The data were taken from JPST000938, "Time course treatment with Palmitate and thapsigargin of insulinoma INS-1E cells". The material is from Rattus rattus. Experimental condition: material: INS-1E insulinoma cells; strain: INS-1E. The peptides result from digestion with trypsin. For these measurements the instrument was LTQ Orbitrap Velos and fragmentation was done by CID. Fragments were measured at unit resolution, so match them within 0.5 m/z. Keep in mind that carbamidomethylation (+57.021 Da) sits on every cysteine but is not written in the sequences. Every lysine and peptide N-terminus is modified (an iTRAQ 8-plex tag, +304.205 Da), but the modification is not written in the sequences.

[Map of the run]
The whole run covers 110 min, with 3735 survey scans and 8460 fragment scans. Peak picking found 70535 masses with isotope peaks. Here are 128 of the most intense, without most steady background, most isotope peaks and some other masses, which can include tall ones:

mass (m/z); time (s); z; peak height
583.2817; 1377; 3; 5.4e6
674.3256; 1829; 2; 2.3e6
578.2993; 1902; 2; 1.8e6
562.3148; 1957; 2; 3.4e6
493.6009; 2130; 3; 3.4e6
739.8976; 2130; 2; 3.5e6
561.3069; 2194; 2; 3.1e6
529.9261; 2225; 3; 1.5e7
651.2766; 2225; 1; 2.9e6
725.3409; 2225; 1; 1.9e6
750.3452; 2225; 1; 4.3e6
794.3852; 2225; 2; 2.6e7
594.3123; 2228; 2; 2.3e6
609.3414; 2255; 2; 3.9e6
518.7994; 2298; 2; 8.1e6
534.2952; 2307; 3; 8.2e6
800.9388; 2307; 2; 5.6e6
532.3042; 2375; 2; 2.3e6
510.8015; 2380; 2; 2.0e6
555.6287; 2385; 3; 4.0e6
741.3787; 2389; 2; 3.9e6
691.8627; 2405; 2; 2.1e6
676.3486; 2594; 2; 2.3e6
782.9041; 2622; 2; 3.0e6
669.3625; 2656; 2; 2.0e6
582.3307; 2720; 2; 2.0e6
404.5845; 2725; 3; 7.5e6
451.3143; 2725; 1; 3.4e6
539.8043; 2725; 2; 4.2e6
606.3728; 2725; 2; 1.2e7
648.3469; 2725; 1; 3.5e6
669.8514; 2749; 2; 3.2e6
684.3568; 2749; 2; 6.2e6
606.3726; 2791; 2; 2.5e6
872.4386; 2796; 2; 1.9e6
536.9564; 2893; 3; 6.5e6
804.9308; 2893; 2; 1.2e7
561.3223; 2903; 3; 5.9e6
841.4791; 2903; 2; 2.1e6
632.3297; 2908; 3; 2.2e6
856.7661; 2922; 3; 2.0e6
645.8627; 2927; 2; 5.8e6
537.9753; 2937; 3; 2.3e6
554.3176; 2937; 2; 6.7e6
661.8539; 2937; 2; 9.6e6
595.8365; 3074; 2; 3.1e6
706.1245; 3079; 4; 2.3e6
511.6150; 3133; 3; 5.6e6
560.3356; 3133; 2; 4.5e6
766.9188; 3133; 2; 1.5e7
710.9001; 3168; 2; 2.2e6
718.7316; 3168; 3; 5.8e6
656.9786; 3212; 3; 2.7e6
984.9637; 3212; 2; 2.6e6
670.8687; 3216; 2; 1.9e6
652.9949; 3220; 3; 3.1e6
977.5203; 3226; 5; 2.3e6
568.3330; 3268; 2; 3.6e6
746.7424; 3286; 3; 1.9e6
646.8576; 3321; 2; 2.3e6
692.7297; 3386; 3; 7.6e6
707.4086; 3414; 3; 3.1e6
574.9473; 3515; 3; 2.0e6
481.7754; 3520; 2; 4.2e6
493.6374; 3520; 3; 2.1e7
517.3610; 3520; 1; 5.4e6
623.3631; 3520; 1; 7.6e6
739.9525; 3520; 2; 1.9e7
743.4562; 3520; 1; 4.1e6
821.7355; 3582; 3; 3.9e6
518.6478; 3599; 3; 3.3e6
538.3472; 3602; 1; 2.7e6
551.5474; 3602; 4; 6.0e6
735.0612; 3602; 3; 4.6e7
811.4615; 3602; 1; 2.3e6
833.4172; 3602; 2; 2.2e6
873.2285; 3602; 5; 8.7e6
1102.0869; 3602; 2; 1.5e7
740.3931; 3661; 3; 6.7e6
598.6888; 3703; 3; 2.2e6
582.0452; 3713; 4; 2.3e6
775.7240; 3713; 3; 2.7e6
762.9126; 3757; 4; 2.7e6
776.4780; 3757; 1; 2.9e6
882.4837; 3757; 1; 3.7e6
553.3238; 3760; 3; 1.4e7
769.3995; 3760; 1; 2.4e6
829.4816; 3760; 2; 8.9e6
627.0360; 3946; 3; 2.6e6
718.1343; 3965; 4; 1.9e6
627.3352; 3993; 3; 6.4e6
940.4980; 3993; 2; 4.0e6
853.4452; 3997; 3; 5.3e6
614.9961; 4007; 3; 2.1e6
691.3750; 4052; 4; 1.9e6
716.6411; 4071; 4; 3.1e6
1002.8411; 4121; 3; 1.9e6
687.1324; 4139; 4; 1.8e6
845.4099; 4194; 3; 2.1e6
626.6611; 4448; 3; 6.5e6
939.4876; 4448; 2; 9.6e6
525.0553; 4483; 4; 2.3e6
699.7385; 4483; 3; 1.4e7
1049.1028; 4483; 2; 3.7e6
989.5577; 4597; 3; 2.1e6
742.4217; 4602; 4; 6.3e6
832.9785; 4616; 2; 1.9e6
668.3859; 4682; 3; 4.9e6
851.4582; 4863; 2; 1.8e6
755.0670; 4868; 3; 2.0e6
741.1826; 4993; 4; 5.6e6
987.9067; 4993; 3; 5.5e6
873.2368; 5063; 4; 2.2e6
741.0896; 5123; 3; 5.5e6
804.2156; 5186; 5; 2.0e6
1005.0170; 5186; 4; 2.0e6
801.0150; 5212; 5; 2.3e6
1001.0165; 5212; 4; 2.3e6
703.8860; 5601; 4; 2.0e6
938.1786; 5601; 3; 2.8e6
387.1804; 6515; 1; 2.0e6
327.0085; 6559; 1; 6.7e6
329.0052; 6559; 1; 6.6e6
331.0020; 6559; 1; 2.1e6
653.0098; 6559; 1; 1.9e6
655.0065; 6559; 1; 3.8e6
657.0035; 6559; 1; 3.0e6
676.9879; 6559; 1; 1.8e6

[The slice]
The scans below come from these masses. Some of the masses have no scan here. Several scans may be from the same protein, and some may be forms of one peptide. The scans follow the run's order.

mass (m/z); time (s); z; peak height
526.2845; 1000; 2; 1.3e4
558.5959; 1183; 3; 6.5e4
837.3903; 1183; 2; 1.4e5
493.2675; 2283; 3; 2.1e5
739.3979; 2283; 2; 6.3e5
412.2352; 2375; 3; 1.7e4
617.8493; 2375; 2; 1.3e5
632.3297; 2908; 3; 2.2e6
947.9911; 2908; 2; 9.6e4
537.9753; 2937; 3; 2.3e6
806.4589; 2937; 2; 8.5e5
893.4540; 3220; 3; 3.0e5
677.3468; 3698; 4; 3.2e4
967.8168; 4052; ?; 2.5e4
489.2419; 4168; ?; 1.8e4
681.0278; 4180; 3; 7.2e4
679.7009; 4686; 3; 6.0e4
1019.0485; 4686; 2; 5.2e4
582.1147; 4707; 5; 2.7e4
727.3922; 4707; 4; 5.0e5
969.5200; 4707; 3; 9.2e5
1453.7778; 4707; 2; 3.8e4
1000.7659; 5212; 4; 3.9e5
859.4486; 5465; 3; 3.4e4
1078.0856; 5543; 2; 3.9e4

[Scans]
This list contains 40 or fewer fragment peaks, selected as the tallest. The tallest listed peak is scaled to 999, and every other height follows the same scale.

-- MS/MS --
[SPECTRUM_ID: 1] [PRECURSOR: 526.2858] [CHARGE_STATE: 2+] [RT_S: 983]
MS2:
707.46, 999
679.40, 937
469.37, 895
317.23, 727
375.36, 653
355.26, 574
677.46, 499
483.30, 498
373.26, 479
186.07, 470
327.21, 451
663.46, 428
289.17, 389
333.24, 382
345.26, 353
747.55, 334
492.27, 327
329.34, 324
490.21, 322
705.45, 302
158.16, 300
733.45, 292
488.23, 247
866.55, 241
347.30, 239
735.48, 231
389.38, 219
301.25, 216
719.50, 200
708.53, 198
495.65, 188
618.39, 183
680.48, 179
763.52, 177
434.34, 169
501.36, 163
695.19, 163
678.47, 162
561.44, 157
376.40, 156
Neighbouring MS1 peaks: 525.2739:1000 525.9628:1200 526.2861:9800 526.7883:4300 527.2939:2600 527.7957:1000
Sequence: unassigned

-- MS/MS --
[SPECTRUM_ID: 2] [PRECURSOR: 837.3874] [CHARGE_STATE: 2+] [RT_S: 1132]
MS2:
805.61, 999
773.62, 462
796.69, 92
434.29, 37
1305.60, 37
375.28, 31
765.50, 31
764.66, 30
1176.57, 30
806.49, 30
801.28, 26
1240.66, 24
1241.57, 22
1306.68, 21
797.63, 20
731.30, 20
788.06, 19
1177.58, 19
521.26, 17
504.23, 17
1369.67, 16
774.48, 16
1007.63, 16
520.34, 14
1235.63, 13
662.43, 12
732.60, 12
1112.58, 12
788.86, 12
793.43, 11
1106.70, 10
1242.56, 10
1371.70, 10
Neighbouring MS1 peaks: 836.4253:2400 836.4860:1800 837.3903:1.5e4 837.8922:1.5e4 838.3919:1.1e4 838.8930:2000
Sequence: ESM(+15.99)QM(+15.99)QVEAER, 90%
Ions assigned: y3 (375.28), y10 (1240.66), b1 (434.29), b4 (796.69), b4 iso1 (797.63), y10 iso1 (1241.57)

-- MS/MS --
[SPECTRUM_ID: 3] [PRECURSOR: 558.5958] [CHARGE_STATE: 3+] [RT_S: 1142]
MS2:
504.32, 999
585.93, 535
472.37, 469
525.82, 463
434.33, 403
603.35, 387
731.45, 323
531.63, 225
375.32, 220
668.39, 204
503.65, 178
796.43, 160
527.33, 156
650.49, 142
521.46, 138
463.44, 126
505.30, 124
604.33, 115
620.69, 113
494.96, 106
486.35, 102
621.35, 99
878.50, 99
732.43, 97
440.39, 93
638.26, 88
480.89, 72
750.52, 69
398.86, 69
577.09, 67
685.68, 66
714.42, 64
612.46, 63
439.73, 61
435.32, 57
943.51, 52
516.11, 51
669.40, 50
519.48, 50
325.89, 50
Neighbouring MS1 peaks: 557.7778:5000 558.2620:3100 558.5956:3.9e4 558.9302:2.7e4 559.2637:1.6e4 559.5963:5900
Same neutral mass as scan 2, at another charge and at about the same time. The peaks in common include scan 2's b1, b4 and y3.
Sequence: ESM(+15.99)QM(+15.99)QVEAER, 99%
Ions assigned: y3 (375.32), y4 (504.32), y5 (603.35), y6 (731.45), y7 (878.50), y7^2 (439.73), y8^2 (503.65), y10^2 (620.69), b1 (434.33), b2 (521.46), b3 (668.39), b4 (796.43), b5 (943.51), b5^2 (472.37), b7^2 (585.93), b8^2 (650.49), b10^2 (750.52), y4-18 (486.35), y6-17 (714.42), y8-18^2 (494.96), b5-18^2 (463.44), b6-18^2 (527.33), b1 iso1 (435.32), y4 iso1 (505.30), y5 iso1 (604.33), b3 iso1 (669.40), y6 iso1 (732.43)

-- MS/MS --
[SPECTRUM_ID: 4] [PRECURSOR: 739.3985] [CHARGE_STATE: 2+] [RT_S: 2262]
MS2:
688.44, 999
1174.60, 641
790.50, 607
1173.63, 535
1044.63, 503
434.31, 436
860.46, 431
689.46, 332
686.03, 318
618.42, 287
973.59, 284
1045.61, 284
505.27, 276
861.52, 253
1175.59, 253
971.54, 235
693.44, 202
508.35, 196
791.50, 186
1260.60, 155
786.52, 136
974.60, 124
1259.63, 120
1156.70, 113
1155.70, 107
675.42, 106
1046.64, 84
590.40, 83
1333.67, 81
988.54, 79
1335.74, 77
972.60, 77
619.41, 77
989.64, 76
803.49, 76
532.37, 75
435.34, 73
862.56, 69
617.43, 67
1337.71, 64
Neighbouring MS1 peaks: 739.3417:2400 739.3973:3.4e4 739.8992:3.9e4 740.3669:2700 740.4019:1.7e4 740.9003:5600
Sequence: EALGDAQQSVR, 99%
Ions assigned: y5 (617.43), y6 (688.44), y7 (803.49), y8 (860.46), y9 (973.59), y10 (1044.63), b1 (434.31), b2 (505.27), b3 (618.42), b4 (675.42), b5 (790.50), b6 (861.52), y7-17 (786.52), b7-18 (971.54), a3 (590.40), b1 iso1 (435.34), b3 iso1 (619.41), y6 iso1 (689.46), b5 iso1 (791.50), b6 iso1 (862.56), y9 iso1 (974.60), y10 iso1 (1045.61)

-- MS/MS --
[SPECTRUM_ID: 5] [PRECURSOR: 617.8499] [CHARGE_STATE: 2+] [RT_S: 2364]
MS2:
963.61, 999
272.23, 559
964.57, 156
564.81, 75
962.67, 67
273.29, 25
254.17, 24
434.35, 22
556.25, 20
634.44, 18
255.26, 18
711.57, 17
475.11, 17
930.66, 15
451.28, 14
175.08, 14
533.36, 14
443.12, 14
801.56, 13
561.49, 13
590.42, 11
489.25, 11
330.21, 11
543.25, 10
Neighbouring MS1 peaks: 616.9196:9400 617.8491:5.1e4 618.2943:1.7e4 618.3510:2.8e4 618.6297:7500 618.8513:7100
Sequence: EVTTIDPR, 98%
Ions assigned: y2 (272.23), b1 (434.35), b2 (533.36), b3 (634.44), b6 (963.61), y2-18 (254.17), b6 iso1 (964.57)

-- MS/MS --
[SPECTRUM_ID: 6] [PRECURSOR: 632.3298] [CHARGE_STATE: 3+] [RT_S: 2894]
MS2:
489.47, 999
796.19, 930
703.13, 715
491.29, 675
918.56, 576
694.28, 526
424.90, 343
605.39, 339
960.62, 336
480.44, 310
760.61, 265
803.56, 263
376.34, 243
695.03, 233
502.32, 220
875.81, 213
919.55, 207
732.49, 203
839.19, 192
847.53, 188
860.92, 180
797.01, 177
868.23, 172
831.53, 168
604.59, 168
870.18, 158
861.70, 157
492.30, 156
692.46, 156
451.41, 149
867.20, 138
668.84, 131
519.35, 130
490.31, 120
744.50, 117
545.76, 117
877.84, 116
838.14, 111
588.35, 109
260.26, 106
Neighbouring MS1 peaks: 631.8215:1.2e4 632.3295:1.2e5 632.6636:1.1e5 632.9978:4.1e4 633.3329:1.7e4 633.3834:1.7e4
Sequence: ADQLADESLESTRR, 99%
Ions assigned: y4 (519.35), y4^2 (260.26), y7^2 (424.90), y8^2 (489.47), y12^2 (703.13), y13^2 (760.61), b1 (376.34), b2 (491.29), b4 (732.49), b5 (803.56), b6 (918.56), b13^2 (860.92), y4-17 (502.32), y6-17 (744.50), y7-17 (831.53), y8-18^2 (480.44), b2 iso1 (492.30), b6 iso1 (919.55)

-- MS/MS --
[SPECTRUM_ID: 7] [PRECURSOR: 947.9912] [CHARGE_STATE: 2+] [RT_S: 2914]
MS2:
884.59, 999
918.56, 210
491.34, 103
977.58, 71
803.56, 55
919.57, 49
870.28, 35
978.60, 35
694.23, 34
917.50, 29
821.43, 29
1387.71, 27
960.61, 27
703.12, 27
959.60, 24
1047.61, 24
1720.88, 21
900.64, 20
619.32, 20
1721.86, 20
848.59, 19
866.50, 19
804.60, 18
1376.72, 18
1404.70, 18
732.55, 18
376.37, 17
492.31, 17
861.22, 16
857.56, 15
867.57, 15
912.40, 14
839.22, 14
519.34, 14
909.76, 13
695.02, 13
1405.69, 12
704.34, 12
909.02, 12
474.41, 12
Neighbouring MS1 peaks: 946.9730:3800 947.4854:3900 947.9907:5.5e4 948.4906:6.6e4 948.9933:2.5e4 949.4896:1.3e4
The same neutral mass as scan 6, at another charge and at about the same time. The peaks in common include scan 6's b2, b5, b6, y4 and y12^2.
Sequence: ADQLADESLESTRR, 99%
Ions assigned: y4 (519.34), y8 (977.58), y12^2 (703.12), b2 (491.34), b5 (803.56), b6 (918.56), b7 (1047.61), b10 (1376.72), b13 (1720.88), y8-18 (959.60), y8-17 (960.61), y12-17 (1387.71), b6-18 (900.64), b2 iso1 (492.31), b5 iso1 (804.60), b6 iso1 (919.57), y8 iso1 (978.60), b13 iso1 (1721.86)

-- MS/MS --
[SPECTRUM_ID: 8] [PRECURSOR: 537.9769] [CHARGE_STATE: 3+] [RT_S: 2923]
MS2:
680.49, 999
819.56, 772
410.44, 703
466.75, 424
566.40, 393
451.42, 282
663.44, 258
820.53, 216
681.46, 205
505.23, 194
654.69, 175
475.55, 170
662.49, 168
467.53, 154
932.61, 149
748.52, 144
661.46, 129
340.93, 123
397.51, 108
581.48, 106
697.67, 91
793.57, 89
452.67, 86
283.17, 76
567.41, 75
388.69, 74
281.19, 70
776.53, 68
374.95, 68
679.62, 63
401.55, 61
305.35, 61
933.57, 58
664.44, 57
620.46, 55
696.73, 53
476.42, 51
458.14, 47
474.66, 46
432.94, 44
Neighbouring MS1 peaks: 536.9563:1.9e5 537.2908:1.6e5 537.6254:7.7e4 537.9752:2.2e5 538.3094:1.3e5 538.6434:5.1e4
Sequence: SLDQAINDK, 99%
Ions assigned: y1 (451.42), y2 (566.40), y3 (680.49), y3^2 (340.93), y4 (793.57), y4^2 (397.51), y5^2 (432.94), b3 (620.46), b4 (748.52), b4^2 (374.95), b5 (819.56), b5^2 (410.44), b6 (932.61), b6^2 (466.75), b8^2 (581.48), y3-18 (662.49), y3-17 (663.44), y4-17 (776.53), y2 iso1 (567.41), y3-17 iso1 (664.44), y3 iso1 (681.46), b5 iso1 (820.53), b6 iso1 (933.57)

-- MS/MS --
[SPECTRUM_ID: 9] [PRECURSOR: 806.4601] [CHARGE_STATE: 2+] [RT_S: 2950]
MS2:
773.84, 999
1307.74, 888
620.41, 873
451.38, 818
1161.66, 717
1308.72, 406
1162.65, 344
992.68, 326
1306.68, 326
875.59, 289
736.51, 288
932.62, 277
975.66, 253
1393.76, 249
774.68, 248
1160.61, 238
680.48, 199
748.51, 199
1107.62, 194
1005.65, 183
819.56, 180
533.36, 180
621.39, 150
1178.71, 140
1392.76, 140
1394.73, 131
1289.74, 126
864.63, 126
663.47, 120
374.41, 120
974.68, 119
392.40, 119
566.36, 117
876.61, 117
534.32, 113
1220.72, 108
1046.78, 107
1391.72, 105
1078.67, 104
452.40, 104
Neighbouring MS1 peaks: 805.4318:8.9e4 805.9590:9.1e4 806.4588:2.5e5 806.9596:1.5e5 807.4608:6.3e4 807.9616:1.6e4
The same neutral mass as scan 8, at another charge and at about the same time. Recurring here: scan 8's b3, b4, b5, b6, y1, y2 and y3.
Sequence: SLDQAINDK, 99%
Ions assigned: y1 (451.38), y2 (566.36), y3 (680.48), y5 (864.63), y6 (992.68), y7 (1107.62), y8 (1220.72), b1 (392.40), b3 (620.41), b4 (748.51), b5 (819.56), b6 (932.62), b7 (1046.78), b8 (1161.66), y3-17 (663.47), y6-18 (974.68), y6-17 (975.66), y1 iso1 (452.40), b3 iso1 (621.39), b8 iso1 (1162.65)

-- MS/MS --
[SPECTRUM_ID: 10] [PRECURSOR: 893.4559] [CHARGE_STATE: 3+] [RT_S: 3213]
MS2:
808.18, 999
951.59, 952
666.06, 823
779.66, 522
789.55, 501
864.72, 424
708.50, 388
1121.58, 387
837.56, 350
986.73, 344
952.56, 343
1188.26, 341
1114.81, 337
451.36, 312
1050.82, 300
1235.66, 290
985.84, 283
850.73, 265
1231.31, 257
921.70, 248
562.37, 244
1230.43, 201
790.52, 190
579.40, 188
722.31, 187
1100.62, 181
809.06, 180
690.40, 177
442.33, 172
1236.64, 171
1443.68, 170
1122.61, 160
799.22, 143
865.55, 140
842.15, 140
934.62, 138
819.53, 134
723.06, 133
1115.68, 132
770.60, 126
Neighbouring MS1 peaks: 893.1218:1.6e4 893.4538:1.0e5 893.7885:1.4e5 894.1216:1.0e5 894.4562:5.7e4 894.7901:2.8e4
Sequence: HSM(+15.99)LPVDDDINGLNEEQK, 75%; else H(+15.99)SMLPVDDDINGLNEEQK, 15%; else HSMLP(+15.99)VDDDINGLNEEQK, 5%
Positional isomers that this scan does not fully resolve.
Ions assigned under the best match: y1 (451.36), y2 (579.40), y3 (708.50), y4 (837.56), y5 (951.59), y7 (1121.58), y8 (1235.66), b1 (442.33), b4 (789.55), b7 (1100.62), b9^2 (666.06), b10 (1443.68), b10^2 (722.31), b11^2 (779.66), b12^2 (808.18), b13^2 (864.72), b14^2 (921.70), b16^2 (1050.82), b17^2 (1114.81), y2-17 (562.37), y3-18 (690.40), y4-18 (819.53), y5-17 (934.62), b11-18^2 (770.60), b12-18^2 (799.22), b4 iso1 (790.52), y5 iso1 (952.56), y7 iso1 (1122.61), y8 iso1 (1236.64)

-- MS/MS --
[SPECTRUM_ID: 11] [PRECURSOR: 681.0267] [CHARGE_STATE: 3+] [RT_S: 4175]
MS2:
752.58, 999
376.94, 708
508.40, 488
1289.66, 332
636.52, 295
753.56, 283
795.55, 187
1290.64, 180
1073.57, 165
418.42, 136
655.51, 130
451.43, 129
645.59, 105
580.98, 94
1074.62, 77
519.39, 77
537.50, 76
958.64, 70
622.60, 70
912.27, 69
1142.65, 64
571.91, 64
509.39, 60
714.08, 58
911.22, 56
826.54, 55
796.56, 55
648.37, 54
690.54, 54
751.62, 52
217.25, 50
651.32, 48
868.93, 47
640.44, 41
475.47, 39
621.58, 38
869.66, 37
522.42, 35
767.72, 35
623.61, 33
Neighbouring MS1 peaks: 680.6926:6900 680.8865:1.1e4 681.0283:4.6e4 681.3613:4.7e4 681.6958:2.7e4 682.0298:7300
Sequence: LTFEYDSEPFGK, 99%
Ions assigned: y1 (451.43), y2 (508.40), y3 (655.51), y4 (752.58), y4^2 (376.94), b1 (418.42), b2 (519.39), b4 (795.55), b5 (958.64), b6 (1073.57), b6^2 (537.50), b7^2 (580.98), b8 (1289.66), b8^2 (645.59), b7-18 (1142.65), b7-18^2 (571.91), b8-18^2 (636.52), y2 iso1 (509.39), y4 iso1 (753.56), b4 iso1 (796.56), b6 iso1 (1074.62), b8 iso1 (1290.64)

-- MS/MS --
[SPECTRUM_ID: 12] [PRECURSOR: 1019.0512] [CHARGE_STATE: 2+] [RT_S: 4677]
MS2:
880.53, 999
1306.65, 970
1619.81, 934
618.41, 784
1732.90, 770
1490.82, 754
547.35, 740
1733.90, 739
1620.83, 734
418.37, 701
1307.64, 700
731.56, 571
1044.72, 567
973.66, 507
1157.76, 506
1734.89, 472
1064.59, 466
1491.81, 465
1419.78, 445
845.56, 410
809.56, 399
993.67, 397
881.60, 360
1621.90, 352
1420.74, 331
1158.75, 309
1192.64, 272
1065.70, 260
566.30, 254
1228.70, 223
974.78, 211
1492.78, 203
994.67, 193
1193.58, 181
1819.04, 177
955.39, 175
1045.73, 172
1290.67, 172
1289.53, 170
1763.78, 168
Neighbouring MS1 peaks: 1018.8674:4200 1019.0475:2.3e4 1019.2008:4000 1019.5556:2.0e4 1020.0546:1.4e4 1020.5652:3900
Sequence: IEAINQAIANEYEVR, 99%
Ions assigned: y4 (566.30), y6 (809.56), y7 (880.53), y8 (993.67), y9 (1064.59), y10 (1192.64), y11 (1306.65), y12 (1419.78), y13 (1490.82), y14 (1619.81), b1 (418.37), b2 (547.35), b3 (618.41), b4 (731.56), b5 (845.56), b6 (973.66), b7 (1044.72), b8 (1157.76), b9 (1228.70), b13 (1763.78), y7 iso1 (881.60), b6 iso1 (974.78), y8 iso1 (994.67), b7 iso1 (1045.73), y9 iso1 (1065.70), b8 iso1 (1158.75), y10 iso1 (1193.58), y11 iso1 (1307.64), y12 iso1 (1420.74), y13 iso1 (1491.81), y14 iso1 (1620.83)

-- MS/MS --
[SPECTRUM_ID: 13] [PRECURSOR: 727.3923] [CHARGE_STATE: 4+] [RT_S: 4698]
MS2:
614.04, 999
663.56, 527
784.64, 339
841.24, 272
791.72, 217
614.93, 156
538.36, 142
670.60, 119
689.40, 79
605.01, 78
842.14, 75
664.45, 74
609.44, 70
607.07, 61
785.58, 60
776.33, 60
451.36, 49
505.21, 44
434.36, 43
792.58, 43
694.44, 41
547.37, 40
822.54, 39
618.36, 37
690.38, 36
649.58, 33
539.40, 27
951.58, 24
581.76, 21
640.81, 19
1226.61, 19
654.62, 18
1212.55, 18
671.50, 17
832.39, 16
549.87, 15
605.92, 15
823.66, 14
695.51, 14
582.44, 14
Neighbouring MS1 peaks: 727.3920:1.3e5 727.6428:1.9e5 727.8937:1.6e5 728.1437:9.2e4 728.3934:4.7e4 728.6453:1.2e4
Sequence: ELFQEM(+15.99)NIELIPPYM(+15.99)IASK, 99%
Ions assigned: y1 (451.36), y2 (538.36), y3 (609.44), y8^2 (614.04), y9^2 (670.60), y11^2 (791.72), b2 (547.37), b3 (694.44), b4 (822.54), b5 (951.58), b8^2 (663.56), b10^2 (784.64), b11^2 (841.24), y2 iso1 (539.40), b3 iso1 (695.51), b4 iso1 (823.66)

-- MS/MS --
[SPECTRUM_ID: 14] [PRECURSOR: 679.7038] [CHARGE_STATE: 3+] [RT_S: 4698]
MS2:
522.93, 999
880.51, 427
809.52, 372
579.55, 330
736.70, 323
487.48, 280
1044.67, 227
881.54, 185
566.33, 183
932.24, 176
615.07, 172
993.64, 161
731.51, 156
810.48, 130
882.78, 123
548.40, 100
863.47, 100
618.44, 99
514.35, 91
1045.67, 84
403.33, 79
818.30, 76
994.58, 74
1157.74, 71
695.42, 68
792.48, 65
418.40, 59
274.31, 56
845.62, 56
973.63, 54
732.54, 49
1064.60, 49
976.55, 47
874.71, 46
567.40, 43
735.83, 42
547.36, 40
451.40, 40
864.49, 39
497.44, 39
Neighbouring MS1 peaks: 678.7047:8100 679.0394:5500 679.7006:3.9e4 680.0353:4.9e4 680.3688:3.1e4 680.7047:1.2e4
The same neutral mass as scan 12, in a different charge state and at about the same time. Shared peaks include that scan's b6, b7, b8, y4, y6, y7, y8 and y9.
Sequence: IEAINQAIANEYEVR, 99%
Ions assigned: y2 (274.31), y3 (403.33), y4 (566.33), y5 (695.42), y6 (809.52), y7 (880.51), y8 (993.64), y8^2 (497.44), y9 (1064.60), b1 (418.40), b2 (547.36), b3 (618.44), b4 (731.51), b5 (845.62), b6 (973.63), b6^2 (487.48), b7 (1044.67), b7^2 (522.93), b8 (1157.74), b8^2 (579.55), b9^2 (615.07), b11^2 (736.70), b12^2 (818.30), b14^2 (932.24), y4-18 (548.40), y6-17 (792.48), y7-17 (863.47), y8-17 (976.55), y4 iso1 (567.40), b4 iso1 (732.54), y7-17 iso1 (864.49), y7 iso1 (881.54), y8 iso1 (994.58), b7 iso1 (1045.67)

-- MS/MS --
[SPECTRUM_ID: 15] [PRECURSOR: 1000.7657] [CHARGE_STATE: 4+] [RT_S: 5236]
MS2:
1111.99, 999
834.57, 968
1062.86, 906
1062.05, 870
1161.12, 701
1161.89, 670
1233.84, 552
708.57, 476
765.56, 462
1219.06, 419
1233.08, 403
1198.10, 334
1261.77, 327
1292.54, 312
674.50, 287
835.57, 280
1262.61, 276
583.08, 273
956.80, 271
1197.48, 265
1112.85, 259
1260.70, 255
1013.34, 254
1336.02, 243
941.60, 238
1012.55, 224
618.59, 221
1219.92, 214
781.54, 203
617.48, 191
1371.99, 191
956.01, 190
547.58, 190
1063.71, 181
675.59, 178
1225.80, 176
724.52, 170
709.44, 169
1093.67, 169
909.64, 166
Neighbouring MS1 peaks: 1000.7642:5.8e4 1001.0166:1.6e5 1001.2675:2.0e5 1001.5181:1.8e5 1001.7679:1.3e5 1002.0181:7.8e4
Sequence: IAEYLSATVVPLEEFGN(+0.98)AIDSRELWRGEIQMR isolated at M+2, 40%; else IAEYLSATVVPLEEFGNAIDSRELWRGEIQ(+0.98)MR isolated at M+2, 5%
Ions assigned under the best match: y20^2 (1219.06), b4 (781.54), b16^2 (1012.55)

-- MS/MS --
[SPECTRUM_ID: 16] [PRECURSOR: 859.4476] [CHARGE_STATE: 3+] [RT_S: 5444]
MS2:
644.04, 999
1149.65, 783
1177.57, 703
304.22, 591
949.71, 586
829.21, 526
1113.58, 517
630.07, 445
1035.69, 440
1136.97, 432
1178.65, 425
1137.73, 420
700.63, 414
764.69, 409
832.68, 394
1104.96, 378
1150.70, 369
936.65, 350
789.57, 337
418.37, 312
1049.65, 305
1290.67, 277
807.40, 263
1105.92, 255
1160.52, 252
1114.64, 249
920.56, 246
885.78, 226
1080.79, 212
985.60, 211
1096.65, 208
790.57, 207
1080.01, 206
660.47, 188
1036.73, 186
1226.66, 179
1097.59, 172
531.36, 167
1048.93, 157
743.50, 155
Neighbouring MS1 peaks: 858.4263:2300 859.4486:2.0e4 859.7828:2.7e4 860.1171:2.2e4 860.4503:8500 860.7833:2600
Sequence: LLEEFVNHIQELQIM(+15.99)DER, 99%
Ions assigned: y2 (304.22), y6 (807.40), y7 (920.56), y8 (1049.65), y9 (1177.57), y10 (1290.67), b1 (418.37), b2 (531.36), b3 (660.47), b4 (789.57), b5 (936.65), b6 (1035.69), b7 (1149.65), b8^2 (644.04), b9^2 (700.63), b10^2 (764.69), b11^2 (829.21), b12^2 (885.78), b13^2 (949.71), b16^2 (1136.97), y17^2 or b15^2 (1080.01), b4 iso1 (790.57), b6 iso1 (1036.73), b7 iso1 (1150.70), y9 iso1 (1178.65)

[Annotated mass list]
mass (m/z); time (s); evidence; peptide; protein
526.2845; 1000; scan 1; no label; -
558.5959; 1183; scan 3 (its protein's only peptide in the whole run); ESM(+15.99)QM(+15.99)QVEAER; Stoml2 (rests on one peptide)
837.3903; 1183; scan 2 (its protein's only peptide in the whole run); ESM(+15.99)QM(+15.99)QVEAER; Stoml2 (rests on one peptide)
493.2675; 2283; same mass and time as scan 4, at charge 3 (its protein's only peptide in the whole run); EALGDAQQSVR; Dnajc7 (rests on one peptide)
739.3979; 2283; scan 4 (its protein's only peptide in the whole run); EALGDAQQSVR; Dnajc7 (rests on one peptide)
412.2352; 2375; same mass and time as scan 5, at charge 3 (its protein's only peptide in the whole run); EVTTIDPR; Dhx8 (rests on one peptide)
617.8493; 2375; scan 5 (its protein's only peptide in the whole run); EVTTIDPR; Dhx8 (rests on one peptide)
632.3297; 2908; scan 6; ADQLADESLESTRR; Snap25
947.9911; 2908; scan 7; ADQLADESLESTRR; Snap25
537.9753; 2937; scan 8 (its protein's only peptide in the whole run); SLDQAINDK; Smc3 (rests on one peptide)
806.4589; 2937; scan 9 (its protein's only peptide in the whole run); SLDQAINDK; Smc3 (rests on one peptide)
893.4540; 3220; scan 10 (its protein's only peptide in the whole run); HSM(+15.99)LPVDDDINGLNEEQK (site uncertain); Ivd (rests on one peptide)
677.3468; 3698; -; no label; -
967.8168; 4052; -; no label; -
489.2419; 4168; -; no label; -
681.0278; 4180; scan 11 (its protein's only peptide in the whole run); LTFEYDSEPFGK; Cry2 (rests on one peptide)
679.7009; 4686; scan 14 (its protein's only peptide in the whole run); IEAINQAIANEYEVR; Fam98a (rests on one peptide)
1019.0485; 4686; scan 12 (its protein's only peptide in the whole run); IEAINQAIANEYEVR; Fam98a (rests on one peptide)
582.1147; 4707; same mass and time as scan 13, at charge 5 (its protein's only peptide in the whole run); ELFQEM(+15.99)NIELIPPYM(+15.99)IASK; Actl6a (rests on one peptide)
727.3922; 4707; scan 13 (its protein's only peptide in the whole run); ELFQEM(+15.99)NIELIPPYM(+15.99)IASK; Actl6a (rests on one peptide)
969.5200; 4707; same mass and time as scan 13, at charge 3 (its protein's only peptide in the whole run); ELFQEM(+15.99)NIELIPPYM(+15.99)IASK; Actl6a (rests on one peptide)
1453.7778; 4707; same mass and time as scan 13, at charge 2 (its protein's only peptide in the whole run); ELFQEM(+15.99)NIELIPPYM(+15.99)IASK; Actl6a (rests on one peptide)
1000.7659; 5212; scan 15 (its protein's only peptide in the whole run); IAEYLSATVVPLEEFGN(+0.98)AIDSRELWRGEIQMR isolated at M+2 (only a guess); Mtbp, if the peptide is right (rests on one peptide)
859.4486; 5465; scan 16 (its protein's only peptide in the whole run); LLEEFVNHIQELQIM(+15.99)DER; Exoc5 (rests on one peptide)
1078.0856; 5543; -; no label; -